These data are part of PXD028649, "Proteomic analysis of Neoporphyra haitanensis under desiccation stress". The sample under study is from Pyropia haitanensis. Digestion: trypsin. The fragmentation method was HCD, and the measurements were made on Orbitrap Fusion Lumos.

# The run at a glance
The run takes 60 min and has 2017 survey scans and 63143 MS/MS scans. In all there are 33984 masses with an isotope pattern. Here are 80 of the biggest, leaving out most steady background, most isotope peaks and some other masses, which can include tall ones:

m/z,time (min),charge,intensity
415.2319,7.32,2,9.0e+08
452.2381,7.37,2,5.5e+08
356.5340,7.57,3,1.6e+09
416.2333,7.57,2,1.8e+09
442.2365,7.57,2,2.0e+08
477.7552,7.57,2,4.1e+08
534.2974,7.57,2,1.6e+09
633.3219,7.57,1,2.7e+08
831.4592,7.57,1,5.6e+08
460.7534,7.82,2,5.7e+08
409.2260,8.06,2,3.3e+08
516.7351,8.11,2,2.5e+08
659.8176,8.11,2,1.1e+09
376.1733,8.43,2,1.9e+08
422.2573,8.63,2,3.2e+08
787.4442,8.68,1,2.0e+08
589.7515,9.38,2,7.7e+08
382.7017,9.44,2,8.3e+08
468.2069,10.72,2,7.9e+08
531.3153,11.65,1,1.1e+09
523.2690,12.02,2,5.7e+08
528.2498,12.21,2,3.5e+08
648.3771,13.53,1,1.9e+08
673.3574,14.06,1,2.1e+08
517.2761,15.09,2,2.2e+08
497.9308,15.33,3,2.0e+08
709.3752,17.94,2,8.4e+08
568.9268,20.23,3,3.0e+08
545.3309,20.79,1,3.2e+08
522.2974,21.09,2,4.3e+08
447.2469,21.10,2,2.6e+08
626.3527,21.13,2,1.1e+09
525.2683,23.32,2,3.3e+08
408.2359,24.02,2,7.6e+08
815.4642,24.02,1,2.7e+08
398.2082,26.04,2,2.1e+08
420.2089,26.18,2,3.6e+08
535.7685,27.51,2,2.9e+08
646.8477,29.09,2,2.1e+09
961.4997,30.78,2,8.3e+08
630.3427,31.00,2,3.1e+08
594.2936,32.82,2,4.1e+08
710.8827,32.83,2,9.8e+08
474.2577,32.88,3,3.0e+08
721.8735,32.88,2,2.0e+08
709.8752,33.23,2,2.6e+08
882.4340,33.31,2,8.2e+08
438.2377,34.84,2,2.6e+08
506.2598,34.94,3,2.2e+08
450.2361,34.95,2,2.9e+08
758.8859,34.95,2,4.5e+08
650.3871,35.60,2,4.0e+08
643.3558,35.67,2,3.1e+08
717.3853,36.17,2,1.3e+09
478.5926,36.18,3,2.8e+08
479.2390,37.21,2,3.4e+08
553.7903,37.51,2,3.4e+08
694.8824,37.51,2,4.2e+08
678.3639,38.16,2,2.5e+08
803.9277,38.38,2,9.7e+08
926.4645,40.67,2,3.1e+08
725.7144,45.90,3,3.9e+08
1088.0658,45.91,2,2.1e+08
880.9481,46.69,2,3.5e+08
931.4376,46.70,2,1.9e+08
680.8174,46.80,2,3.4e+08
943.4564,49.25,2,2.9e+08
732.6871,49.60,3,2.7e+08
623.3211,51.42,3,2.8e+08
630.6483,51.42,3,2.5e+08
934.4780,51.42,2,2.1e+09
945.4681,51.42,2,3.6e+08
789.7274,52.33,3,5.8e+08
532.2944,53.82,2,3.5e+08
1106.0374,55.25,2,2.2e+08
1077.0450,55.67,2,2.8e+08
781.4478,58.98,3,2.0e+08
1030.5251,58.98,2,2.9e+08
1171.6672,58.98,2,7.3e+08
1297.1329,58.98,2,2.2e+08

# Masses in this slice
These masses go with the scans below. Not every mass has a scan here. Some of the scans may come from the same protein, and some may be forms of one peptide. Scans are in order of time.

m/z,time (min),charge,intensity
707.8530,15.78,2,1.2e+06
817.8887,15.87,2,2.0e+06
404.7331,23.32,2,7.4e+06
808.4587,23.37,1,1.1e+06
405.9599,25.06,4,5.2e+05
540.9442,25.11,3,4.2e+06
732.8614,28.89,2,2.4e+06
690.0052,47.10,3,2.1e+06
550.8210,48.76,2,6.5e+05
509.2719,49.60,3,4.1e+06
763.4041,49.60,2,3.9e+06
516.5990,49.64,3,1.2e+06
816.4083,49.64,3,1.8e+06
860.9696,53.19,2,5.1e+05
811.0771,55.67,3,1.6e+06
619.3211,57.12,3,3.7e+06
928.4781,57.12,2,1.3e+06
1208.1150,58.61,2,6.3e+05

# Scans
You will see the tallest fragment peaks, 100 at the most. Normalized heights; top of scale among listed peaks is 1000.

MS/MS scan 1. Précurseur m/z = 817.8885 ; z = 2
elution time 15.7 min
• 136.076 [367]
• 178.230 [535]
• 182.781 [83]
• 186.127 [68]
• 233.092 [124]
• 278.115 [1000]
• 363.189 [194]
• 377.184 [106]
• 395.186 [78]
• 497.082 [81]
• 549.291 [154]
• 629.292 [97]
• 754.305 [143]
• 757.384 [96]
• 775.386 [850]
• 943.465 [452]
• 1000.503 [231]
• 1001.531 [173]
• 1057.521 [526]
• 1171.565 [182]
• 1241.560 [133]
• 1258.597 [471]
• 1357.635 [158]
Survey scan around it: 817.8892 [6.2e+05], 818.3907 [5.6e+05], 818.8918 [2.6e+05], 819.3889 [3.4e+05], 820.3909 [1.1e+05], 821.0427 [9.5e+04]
Sequences that fit:
1. YNVSNGGPAPESVTDK: 0.99
Fragment assignments: Y immonium = 136.076 | b2 = 278.115 | y3 = 363.189 | b3 = 377.184 | y5 = 549.291 | y7 = 775.386 | y10 = 1000.503 | y11 = 1057.521 | y12 = 1171.565 | y13-NH3 = 1241.560 | y13 = 1258.597

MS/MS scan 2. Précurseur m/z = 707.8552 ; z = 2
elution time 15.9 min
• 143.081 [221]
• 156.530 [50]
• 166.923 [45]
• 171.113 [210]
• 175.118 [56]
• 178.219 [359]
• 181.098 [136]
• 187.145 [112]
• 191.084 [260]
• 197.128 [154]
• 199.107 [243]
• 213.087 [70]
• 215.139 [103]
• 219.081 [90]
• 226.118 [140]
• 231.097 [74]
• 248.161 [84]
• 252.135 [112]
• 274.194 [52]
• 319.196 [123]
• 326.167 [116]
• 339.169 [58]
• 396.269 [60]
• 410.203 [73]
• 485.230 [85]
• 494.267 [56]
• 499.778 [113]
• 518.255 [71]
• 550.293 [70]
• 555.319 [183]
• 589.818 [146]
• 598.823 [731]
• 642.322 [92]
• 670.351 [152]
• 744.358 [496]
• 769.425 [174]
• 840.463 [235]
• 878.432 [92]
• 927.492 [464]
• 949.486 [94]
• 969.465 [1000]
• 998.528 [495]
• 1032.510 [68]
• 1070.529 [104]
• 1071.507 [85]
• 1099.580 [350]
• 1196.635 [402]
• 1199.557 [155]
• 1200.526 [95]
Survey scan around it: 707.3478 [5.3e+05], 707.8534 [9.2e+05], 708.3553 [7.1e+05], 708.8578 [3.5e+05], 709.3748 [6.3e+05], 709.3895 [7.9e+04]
Sequences that fit:
1. SMPTASAVDHVATK: 0.99
Fragment assignments: internal-AV = 171.113 | internal-PT-H2O = 181.098 | a2 = 191.084 | internal-PT = 199.107 | b2 = 219.081 | y2 = 248.161 | y3 = 319.196 | y11++ = 550.293 | y5 = 555.319 | y12-H2O++ = 589.818 | y12++ = 598.823 | y6 = 670.351 | y7 = 769.425 | y8 = 840.463 | y9 = 927.492 | y10 = 998.528 | y11 = 1099.580 | y12 = 1196.635
Likely co-fragmented peptide: LTETPQPEDEVR, 2+, precursor 707.35. Ions: y1 = 175.118 | b2 = 215.139 | y4 = 518.255 | y6 = 744.358 | y8 = 969.465 | y10 = 1199.557

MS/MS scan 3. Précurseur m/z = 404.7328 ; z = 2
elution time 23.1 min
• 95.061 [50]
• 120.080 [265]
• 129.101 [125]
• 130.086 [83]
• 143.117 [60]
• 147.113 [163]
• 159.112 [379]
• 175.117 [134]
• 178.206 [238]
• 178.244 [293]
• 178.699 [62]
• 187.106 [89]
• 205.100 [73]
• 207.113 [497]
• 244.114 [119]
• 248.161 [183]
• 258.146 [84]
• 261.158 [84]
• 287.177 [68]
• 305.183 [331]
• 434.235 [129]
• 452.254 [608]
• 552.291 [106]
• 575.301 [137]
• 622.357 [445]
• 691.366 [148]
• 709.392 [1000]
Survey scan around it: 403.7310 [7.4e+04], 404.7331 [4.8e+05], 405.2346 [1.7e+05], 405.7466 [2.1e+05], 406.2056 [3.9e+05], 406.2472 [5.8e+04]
Sequences that fit:
1. VSGIFGTK: 0.99
Fragment assignments: F immonium = 120.080 | y1-H2O = 129.101 | y1-NH3 = 130.086 | y1 = 147.113 | a2 = 159.112 | b2 = 187.106 | y2 = 248.161 | internal-SGI = 258.146 | y3-H2O = 287.177 | y3 = 305.183 | y4-H2O = 434.235 | y4 = 452.254 | y6 = 622.357 | y7 = 709.392

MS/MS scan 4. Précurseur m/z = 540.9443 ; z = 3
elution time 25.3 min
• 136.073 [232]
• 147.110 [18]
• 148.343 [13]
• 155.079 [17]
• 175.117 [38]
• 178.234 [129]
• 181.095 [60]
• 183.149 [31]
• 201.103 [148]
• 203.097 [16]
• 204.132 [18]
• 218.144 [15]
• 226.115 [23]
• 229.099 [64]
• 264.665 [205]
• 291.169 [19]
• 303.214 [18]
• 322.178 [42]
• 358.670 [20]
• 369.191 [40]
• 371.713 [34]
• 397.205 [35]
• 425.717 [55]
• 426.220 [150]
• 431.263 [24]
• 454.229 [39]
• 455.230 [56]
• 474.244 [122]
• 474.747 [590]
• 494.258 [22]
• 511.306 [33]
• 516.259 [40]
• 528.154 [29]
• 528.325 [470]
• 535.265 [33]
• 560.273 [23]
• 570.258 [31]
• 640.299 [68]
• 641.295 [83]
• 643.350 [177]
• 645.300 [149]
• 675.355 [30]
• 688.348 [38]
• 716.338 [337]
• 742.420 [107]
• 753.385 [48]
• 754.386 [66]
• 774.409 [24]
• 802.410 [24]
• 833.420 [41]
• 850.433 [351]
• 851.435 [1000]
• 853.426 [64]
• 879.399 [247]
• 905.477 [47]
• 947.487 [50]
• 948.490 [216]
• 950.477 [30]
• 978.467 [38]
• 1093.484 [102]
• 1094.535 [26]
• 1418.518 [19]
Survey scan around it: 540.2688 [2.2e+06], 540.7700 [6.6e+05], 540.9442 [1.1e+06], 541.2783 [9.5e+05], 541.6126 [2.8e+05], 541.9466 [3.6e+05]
Sequences that fit:
1. RPDFEAYVDPQKR: 0.99
Fragment assignments: Y immonium = 136.073 | y1 = 175.117 | y4++ = 264.665 | y2 = 303.214 | y5++ = 322.178 | b6++ = 358.670 | b3 = 369.191 | y6++ = 371.713 | y4-NH3 = 511.306 | b4 = 516.259 | y4 = 528.325 | prec-NH3+++ = 535.265 | y5 = 643.350 | b5 = 645.300 | b6 = 716.338 | y6 = 742.420 | b7 = 879.399 | y7 = 905.477 | a8 = 950.477 | b8 = 978.467 | b9 = 1093.484

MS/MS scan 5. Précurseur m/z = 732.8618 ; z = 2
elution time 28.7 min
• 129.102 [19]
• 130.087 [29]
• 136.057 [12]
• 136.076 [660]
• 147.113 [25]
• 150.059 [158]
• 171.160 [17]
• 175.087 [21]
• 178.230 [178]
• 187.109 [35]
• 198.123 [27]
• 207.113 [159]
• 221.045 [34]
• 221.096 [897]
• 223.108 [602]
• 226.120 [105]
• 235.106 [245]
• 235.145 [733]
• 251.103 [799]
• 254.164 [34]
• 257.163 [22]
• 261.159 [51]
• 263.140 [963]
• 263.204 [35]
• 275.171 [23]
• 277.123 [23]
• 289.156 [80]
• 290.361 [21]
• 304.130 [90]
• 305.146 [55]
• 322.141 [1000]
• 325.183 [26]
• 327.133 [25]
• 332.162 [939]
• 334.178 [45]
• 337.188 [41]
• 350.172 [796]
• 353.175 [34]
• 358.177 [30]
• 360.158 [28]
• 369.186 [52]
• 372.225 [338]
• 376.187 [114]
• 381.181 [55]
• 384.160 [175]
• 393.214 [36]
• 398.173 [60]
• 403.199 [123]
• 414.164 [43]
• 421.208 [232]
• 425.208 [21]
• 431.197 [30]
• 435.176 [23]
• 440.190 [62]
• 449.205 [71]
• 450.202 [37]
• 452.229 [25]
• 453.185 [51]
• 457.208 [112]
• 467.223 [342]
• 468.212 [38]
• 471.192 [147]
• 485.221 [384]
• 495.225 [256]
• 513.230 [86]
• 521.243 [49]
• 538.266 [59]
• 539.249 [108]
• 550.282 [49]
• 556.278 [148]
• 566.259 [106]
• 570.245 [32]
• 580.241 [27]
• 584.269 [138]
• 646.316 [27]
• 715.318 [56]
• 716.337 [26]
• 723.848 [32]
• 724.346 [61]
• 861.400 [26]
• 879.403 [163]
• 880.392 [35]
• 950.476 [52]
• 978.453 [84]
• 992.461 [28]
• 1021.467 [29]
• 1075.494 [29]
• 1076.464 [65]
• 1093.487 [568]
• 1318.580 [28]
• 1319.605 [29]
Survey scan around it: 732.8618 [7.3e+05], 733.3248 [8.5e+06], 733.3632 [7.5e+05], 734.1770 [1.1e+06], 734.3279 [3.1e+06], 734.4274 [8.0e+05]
Relative to scan 4, the neutral mass is about 156.10 Da lighter. Shared peaks include scan 4's b3, b6, b7, b8 and b9. Shifted by that mass: scan 4's y2 to 147.113 (y1 here), y4 to 372.225 (y3 here).
Sequences that fit:
1. RPDFEAYVDPQK: 0.99
Fragment assignments: y1-H2O = 129.102 | y1-NH3 = 130.087 | Y immonium = 136.076 | y1 = 147.113 | b2 = 254.164 | y2-H2O = 257.163 | y2 = 275.171 | b3 = 369.186 | y3 = 372.225 | b7-H2O++ = 431.197 | b6 = 716.337 | prec-H2O++ = 723.848 | prec-NH3++ = 724.346 | b7-H2O = 861.400 | b7 = 879.403 | a8 = 950.476 | b8 = 978.453 | b9-H2O = 1075.494 | b9-NH3 = 1076.464 | b9 = 1093.487 | b11 = 1318.580

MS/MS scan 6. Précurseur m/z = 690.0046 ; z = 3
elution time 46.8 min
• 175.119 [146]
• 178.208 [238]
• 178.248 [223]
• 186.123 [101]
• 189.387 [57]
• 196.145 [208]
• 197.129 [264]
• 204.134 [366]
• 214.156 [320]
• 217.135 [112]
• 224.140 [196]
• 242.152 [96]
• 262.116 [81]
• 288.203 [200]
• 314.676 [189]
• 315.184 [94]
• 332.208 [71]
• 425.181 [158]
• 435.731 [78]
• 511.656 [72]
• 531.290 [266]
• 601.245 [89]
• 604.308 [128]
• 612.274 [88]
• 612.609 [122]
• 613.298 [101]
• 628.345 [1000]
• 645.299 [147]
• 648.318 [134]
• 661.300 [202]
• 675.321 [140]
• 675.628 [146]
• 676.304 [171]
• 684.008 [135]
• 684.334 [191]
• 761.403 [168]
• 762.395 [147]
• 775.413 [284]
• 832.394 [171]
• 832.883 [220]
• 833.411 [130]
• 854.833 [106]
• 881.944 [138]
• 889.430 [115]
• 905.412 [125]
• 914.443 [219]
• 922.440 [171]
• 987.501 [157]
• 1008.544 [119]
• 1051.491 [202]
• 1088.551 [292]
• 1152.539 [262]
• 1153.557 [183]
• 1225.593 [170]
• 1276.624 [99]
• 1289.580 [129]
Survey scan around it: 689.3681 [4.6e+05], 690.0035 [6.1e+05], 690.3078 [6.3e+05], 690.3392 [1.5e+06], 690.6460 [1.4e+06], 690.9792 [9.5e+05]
Sequences that fit:
1. QLYFNLHTEM[+15.9949]FPGGELR: 0.99
Fragment assignments: y1 = 175.119 | a2 = 214.156 | b2-H2O = 224.140 | b2 = 242.152 | y2 = 288.203 | y6++ = 314.676 | internal-YFN = 425.181 | y5 = 531.290 | y6 = 628.345 | y11++ = 645.299 | b5-H2O = 648.318 | prec-H2O+++ = 684.008 | prec-NH3+++ = 684.334 | b6-H2O = 761.403 | b6-NH3 = 762.395 | y7 = 775.413 | y14++ = 832.394 | y8-NH3 = 905.412 | y8 = 922.440 | y9 = 1051.491 | y10 = 1152.539 | y11-CH4SO = 1225.593 | y11 = 1289.580

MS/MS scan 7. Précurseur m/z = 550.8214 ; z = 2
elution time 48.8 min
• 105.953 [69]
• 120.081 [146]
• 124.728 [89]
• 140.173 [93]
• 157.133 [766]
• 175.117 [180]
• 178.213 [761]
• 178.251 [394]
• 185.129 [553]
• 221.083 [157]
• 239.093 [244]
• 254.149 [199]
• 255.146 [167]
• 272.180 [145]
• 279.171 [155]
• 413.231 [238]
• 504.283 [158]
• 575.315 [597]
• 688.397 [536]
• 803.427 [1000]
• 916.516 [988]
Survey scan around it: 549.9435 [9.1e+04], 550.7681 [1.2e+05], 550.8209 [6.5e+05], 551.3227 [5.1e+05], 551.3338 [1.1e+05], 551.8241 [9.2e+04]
Sequences that fit:
1. ALLDIAELSR: 0.99
Fragment assignments: a2 = 157.133 | y1 = 175.117 | b2 = 185.129 | y4 = 504.283 | y5 = 575.315 | y6 = 688.397 | y7 = 803.427 | y8 = 916.516

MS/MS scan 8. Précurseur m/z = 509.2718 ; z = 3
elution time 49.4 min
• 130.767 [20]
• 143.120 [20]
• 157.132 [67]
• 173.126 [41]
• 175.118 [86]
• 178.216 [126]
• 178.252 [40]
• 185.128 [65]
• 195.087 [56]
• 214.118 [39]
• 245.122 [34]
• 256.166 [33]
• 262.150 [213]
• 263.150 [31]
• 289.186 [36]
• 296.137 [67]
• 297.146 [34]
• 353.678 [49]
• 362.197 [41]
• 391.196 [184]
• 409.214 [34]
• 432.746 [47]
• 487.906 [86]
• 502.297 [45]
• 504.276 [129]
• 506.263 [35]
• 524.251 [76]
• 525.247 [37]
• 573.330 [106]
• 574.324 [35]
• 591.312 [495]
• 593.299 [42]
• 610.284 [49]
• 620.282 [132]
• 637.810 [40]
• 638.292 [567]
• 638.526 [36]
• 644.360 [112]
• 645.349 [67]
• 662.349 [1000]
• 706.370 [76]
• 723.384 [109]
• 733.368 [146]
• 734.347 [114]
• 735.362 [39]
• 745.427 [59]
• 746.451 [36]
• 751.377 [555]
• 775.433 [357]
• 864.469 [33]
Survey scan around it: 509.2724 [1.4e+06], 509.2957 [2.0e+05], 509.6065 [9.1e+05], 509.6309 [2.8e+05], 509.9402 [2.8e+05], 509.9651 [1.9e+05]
Sequences that fit:
1. GHTLDNILASIESR: 0.99
Fragment assignments: internal-LA-CO = 157.132 | y1 = 175.118 | internal-LA = 185.128 | b2 = 195.087 | y2-NH3 = 245.122 | y2 = 262.150 | b3 = 296.137 | y3 = 391.196 | b4 = 409.214 | y4 = 504.276 | b5 = 524.251 | y5 = 591.312 | b6-H2O = 620.282 | b6 = 638.292 | y6 = 662.349 | a7 = 723.384 | b7-H2O = 733.368 | b7-NH3 = 734.347 | b7 = 751.377 | y7 = 775.433 | b8 = 864.469

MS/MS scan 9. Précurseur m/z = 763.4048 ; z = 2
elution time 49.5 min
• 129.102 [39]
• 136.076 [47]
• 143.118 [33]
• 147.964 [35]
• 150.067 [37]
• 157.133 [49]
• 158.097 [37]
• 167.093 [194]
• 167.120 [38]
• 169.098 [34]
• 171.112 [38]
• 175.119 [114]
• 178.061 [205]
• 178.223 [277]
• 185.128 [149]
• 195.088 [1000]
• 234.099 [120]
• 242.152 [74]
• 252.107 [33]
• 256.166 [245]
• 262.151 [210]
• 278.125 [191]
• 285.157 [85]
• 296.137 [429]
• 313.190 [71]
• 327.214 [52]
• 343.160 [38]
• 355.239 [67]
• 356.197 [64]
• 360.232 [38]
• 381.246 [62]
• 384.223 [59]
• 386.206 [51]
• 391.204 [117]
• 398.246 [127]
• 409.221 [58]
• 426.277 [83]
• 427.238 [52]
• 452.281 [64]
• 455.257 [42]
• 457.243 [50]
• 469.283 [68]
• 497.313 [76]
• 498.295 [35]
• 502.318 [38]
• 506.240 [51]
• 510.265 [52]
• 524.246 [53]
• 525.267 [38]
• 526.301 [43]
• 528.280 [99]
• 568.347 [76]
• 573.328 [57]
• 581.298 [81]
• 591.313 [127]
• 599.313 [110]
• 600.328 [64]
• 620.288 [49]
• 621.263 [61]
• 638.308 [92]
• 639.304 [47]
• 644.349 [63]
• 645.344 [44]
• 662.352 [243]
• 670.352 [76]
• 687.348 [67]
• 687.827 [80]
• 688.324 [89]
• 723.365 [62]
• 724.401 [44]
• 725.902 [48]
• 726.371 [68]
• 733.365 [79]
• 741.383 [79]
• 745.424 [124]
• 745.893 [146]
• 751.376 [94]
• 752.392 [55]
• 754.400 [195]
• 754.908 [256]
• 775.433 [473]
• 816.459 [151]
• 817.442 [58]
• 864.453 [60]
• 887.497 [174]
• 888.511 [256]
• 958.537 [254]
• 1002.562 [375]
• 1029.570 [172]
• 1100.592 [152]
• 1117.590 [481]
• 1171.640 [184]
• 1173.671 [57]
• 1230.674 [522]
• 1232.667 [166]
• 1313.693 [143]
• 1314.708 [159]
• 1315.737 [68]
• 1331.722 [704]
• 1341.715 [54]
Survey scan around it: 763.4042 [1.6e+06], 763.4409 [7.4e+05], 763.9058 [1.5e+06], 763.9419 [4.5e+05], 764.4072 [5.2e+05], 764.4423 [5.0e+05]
The same neutral mass as scan 8, in a different charge state and at about the same time. Shared peaks include that scan's b5, b7, b8, y1, y2, y5, y6 and y7.
Sequences that fit:
1. GHTLDNILASIESR: 0.99
Fragment assignments: internal-LA-CO = 157.133 | a2 = 167.093 | y1 = 175.119 | internal-LA = 185.128 | b2 = 195.088 | y2 = 262.151 | b3-H2O = 278.125 | b3 = 296.137 | internal-LDN = 343.160 | b4 = 409.221 | b5-H2O = 506.240 | b5 = 524.246 | y5 = 591.313 | b6-H2O = 620.288 | b6-NH3 = 621.263 | y6 = 662.352 | b7-H2O = 733.365 | b7 = 751.376 | prec-H2O++ = 754.400 | prec-H2O++ 13C = 754.908 | y7 = 775.433 | b8 = 864.453 | y8 = 888.511 | y9 = 1002.562 | y10 = 1117.590 | y11 = 1230.674 | y12-NH3 = 1314.708 | y12 = 1331.722

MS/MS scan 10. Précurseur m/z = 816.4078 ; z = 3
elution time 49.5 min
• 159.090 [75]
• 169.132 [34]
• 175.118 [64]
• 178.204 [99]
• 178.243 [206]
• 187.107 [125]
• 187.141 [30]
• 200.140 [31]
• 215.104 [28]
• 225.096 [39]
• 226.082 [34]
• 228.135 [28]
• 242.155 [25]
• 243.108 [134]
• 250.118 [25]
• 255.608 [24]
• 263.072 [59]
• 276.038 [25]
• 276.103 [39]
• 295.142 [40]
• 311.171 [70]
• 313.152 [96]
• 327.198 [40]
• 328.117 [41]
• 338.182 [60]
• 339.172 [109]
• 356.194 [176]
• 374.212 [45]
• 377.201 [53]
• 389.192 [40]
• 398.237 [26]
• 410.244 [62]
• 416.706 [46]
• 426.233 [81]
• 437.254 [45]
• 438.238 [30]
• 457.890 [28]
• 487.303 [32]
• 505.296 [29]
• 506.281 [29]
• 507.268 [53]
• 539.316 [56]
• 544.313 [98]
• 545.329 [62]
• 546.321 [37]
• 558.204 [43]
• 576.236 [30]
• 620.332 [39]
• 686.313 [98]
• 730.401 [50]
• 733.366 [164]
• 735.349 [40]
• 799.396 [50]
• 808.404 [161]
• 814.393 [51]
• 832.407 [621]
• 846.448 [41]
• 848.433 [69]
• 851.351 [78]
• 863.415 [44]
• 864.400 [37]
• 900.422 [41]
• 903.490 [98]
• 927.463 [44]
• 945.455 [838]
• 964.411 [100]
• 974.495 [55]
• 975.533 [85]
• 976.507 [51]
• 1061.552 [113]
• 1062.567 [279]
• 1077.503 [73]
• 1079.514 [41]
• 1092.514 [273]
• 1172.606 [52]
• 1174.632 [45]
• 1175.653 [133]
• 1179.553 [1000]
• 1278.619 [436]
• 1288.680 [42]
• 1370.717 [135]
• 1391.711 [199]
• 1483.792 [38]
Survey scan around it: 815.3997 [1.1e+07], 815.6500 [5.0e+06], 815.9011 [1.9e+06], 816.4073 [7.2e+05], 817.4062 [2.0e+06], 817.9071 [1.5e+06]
Sequences that fit:
1. DVDM[+15.9949]VM[+15.9949]QILPTNLIPDDTEKK: 0.90
Fragment assignments: a2 = 187.107 | b2 = 215.104 | y7++ = 416.706 | y4 = 505.296 | b5 = 576.236 | y5 = 620.332 | y6 = 735.349 | y7-H2O = 814.393 | y7 = 832.407 | y8-H2O = 927.463 | b8 = 964.411 | b9 = 1077.503 | y10 = 1172.606 | y12 = 1370.717 | y13 = 1483.792
Likely co-fragmented peptide: QNLVSFPDNLEAMR, 2+, precursor 817.41. Ions: y1 = 175.118 | b2 = 243.108 | b3 = 356.194 | y6 = 733.366 | y9 = 1092.514 | y10 = 1179.553 | y11 = 1278.619

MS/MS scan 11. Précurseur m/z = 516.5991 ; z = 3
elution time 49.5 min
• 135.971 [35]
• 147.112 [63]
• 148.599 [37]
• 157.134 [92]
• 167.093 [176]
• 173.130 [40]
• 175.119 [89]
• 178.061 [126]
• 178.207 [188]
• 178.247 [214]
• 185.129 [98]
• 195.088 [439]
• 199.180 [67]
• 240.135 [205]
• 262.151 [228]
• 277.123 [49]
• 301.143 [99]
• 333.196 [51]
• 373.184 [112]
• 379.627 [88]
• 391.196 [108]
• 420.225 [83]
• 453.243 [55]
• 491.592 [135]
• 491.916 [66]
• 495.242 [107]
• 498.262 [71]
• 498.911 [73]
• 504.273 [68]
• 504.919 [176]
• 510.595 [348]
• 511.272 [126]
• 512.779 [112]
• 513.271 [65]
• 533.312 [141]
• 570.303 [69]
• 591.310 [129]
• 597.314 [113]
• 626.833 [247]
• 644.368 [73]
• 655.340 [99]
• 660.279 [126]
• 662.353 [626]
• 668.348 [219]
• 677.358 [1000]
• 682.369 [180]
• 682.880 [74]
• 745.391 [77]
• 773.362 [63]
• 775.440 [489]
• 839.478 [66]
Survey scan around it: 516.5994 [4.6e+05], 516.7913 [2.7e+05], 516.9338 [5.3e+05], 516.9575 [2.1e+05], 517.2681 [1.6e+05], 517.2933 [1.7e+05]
Compared with scan 9, this peptide measures about 21.98 Da heavier. The peaks in common include scan 9's b2, y1, y2, y5, y6 and y7. Moved by the same mass: that scan's b7 to 773.362.
Sequences that fit:
1. GHTLDNILASIESR plus a sodium ion in place of a proton (+21.982 Da), site not determined: 0.90
Fragment assignments: internal-LA-CO = 157.134 | a2 = 167.093 | y1 = 175.119 | internal-LA = 185.129 | b2 = 195.088 | y2 = 262.151 | y3-H2O = 373.184 | y3 = 391.196 | y4 = 504.273 | prec-H2O+++ = 510.595 | b11-H2O++ = 570.303 | y5 = 591.310 | y11++ = 626.833 | b6 = 660.279 | y6 = 662.353 | y12-H2O++ = 668.348 | y12++ = 677.358 | b7 = 773.362 | y7 = 775.440

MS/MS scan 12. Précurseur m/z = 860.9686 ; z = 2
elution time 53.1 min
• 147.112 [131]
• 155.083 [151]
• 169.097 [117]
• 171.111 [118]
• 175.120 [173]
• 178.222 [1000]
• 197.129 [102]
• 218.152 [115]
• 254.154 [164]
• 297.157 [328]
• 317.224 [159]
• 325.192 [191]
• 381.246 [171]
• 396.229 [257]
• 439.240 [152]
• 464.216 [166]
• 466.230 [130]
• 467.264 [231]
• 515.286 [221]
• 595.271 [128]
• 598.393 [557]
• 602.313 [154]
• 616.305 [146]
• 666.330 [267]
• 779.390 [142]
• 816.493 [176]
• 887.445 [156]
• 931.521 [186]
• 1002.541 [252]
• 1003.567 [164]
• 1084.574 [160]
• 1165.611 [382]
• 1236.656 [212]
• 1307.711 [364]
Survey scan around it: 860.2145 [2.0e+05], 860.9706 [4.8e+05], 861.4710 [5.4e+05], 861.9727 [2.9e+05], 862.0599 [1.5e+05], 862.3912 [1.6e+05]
Sequences that fit:
1. AAATVAAYADAFPALVAK: 0.99
Fragment assignments: y1 = 147.112 | internal-PA = 169.097 | internal-VA = 171.111 | y2 = 218.152 | b4-H2O = 297.157 | y3 = 317.224 | internal-PALV = 381.246 | b5-H2O = 396.229 | b6-H2O = 467.264 | y6 = 598.393 | y8 = 816.493 | y9 = 931.521 | y11 = 1165.611 | y12 = 1236.656 | y13 = 1307.711

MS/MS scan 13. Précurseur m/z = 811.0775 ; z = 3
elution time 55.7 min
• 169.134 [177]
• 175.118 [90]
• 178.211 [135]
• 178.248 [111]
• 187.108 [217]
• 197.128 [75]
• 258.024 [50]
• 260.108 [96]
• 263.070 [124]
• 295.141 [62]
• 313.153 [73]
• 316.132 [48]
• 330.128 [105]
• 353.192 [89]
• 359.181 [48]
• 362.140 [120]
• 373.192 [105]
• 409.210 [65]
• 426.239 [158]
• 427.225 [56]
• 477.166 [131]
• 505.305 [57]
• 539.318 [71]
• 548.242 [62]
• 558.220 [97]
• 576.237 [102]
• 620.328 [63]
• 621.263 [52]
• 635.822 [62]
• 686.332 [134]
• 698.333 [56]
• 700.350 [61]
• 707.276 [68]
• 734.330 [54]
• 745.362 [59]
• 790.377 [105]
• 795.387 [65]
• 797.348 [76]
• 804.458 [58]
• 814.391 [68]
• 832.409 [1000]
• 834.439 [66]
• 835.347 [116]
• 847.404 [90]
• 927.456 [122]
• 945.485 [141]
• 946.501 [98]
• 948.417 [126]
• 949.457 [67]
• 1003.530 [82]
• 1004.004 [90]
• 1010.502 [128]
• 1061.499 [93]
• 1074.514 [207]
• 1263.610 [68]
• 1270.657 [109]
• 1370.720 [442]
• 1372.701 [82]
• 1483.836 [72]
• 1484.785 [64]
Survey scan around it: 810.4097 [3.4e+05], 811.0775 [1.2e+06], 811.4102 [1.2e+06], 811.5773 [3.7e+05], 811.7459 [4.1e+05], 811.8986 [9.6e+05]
Compared with scan 10, this peptide measures about 15.99 Da lighter. Shared peaks include scan 10's b5, y4, y5, y7 and y12. Shifted by that mass: scan 10's b8 to 948.417, b9 to 1061.499.
Sequences that fit:
1. DVDM[+15.9949]VMQILPTNLIPDDTEKK: 0.99
Fragment assignments: a2 = 187.108 | internal-MQ = 260.108 | internal-DM[+15.9949] = 263.070 | internal-PTN-H2O = 295.141 | internal-PTN = 313.153 | b3 = 330.128 | y6-H2O++ = 359.181 | internal-VDM[+15.9949] = 362.140 | internal-MQI = 373.192 | internal-LPTN = 426.239 | b4 = 477.166 | y4 = 505.305 | internal-PTNLI = 539.318 | a5 = 548.242 | b5-H2O = 558.220 | b5 = 576.237 | y5 = 620.328 | b6 = 707.276 | y7-H2O = 814.391 | y7 = 832.409 | b7 = 835.347 | y8 = 945.485 | b8 = 948.417 | b9 = 1061.499 | y12 = 1370.720

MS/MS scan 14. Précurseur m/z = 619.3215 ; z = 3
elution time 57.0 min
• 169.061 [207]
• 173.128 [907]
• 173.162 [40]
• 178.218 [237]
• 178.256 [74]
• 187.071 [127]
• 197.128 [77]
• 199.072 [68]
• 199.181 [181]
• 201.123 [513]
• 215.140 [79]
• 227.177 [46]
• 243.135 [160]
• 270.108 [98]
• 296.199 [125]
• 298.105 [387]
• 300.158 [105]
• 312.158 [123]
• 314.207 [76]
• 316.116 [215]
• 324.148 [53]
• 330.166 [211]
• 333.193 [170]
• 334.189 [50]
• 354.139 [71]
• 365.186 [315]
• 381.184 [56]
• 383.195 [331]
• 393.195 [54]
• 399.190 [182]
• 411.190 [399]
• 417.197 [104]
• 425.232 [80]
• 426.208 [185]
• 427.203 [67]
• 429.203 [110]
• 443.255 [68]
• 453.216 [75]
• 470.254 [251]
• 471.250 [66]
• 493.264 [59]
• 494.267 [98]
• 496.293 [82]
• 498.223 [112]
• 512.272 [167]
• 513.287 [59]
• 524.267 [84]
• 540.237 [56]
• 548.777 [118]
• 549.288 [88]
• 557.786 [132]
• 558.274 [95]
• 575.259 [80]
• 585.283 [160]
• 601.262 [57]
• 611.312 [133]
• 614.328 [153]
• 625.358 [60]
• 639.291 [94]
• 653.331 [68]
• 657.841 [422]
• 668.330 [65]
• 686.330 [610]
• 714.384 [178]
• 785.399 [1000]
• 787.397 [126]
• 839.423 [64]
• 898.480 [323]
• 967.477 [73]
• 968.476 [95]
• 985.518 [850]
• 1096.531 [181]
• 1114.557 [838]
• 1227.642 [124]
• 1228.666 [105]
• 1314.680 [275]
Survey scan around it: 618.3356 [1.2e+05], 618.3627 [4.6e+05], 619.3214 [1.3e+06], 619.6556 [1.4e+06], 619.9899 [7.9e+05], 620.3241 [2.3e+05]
Sequences that fit: unknown

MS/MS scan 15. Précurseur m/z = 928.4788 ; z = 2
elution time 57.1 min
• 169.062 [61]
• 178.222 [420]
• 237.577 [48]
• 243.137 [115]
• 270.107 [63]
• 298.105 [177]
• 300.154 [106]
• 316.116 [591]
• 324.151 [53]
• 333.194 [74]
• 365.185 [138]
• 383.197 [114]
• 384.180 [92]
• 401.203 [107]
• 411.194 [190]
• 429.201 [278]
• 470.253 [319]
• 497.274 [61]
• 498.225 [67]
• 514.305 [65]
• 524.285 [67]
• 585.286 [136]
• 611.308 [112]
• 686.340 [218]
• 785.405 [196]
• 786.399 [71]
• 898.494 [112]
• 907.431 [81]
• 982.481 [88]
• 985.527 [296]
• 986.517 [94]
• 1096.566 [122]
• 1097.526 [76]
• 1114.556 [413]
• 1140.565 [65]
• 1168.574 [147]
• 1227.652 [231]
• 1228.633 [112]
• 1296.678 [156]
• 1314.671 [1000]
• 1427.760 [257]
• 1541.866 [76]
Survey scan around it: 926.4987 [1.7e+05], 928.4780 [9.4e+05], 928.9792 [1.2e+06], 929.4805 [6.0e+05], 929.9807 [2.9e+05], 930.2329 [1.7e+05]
Sequences that fit: not identified

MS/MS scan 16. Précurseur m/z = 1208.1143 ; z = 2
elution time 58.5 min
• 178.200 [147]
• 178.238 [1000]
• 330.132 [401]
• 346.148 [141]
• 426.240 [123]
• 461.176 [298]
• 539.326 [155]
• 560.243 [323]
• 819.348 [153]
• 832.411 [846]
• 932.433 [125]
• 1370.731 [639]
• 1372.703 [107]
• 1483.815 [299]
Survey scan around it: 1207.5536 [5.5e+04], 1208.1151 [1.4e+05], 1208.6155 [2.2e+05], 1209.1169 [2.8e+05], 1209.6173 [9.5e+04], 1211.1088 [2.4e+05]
Compared with scan 13, the neutral mass is about 16.00 Da lighter. The peaks in common include that scan's b3, y7 and y12. Moved by the same mass: scan 13's b4 to 461.176, b5 to 560.243, b7 to 819.348, b8 to 932.433.
Sequences that fit:
1. DVDMVMQILPTNLIPDDTEKK: 0.90
Fragment assignments: b3 = 330.132 | internal-VDM = 346.148 | internal-LPTN = 426.240 | b4 = 461.176 | internal-PTNLI = 539.326 | b5 = 560.243 | b7 = 819.348 | y7 = 832.411 | b8 = 932.433 | y12 = 1370.731 | y13 = 1483.815

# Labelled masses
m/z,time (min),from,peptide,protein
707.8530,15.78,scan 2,SMPTASAVDHVATK,Uncharacterized protein (A0ACC3CJL4)
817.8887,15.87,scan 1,YNVSNGGPAPESVTDK,Uncharacterized protein (A0ACC3CJL4)
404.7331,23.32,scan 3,VSGIFGTK,Uncharacterized protein (A0ACC3BYM7)
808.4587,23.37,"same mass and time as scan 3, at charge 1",VSGIFGTK,Uncharacterized protein (A0ACC3BYM7)
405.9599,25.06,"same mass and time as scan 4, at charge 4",RPDFEAYVDPQKR,Uncharacterized protein (A0ACC3BYM7)
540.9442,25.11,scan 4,RPDFEAYVDPQKR,Uncharacterized protein (A0ACC3BYM7)
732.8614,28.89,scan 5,RPDFEAYVDPQK,Uncharacterized protein (A0ACC3BYM7)
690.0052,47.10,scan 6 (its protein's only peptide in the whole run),QLYFNLHTEM[+15.9949]FPGGELR,Uncharacterized protein (A0ACC3BJH0) (rests on one peptide)
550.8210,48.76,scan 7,ALLDIAELSR,Uncharacterized protein (A0ACC3BXG7)
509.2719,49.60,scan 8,GHTLDNILASIESR,Uncharacterized protein (A0ACC3BYM7)
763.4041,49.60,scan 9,GHTLDNILASIESR,Uncharacterized protein (A0ACC3BYM7)
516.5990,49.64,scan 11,"GHTLDNILASIESR, carrying a sodium ion in place of a proton (+21.982 Da) at an undetermined site",Uncharacterized protein (A0ACC3BYM7)
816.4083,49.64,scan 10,DVDM[+15.9949]VM[+15.9949]QILPTNLIPDDTEKK,Uncharacterized protein (A0ACC3BYM7)
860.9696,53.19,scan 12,AAATVAAYADAFPALVAK,Uncharacterized protein (A0ACC3BXG7)
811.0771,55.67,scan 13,DVDM[+15.9949]VMQILPTNLIPDDTEKK,Uncharacterized protein (A0ACC3BYM7)
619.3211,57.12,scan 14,unknown,-
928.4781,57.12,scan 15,unknown,-
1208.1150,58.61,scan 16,DVDMVMQILPTNLIPDDTEKK,Uncharacterized protein (A0ACC3BYM7)

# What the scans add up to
- Scans 1 and 2: 2 peptides of Uncharacterized protein (I4F81_012622, A0ACC3CJL4, Pyropia yezoensis). These scans cover residues 131-146 and 347-360 of its 586 residues.
- Scans 3, 4, 5, 8, 9, 10, 11, 13 and 16: 5 peptides of Uncharacterized protein (I4F81_005541, A0ACC3BYM7, Pyropia yezoensis). These scans cover residues 70-77 and 203-250 of its 384 residues.
- Scans 7 and 12: 2 peptides of Uncharacterized protein (I4F81_005165, A0ACC3BXG7, Pyropia yezoensis). These scans cover residues 265-274 and 644-661 of its 817 residues.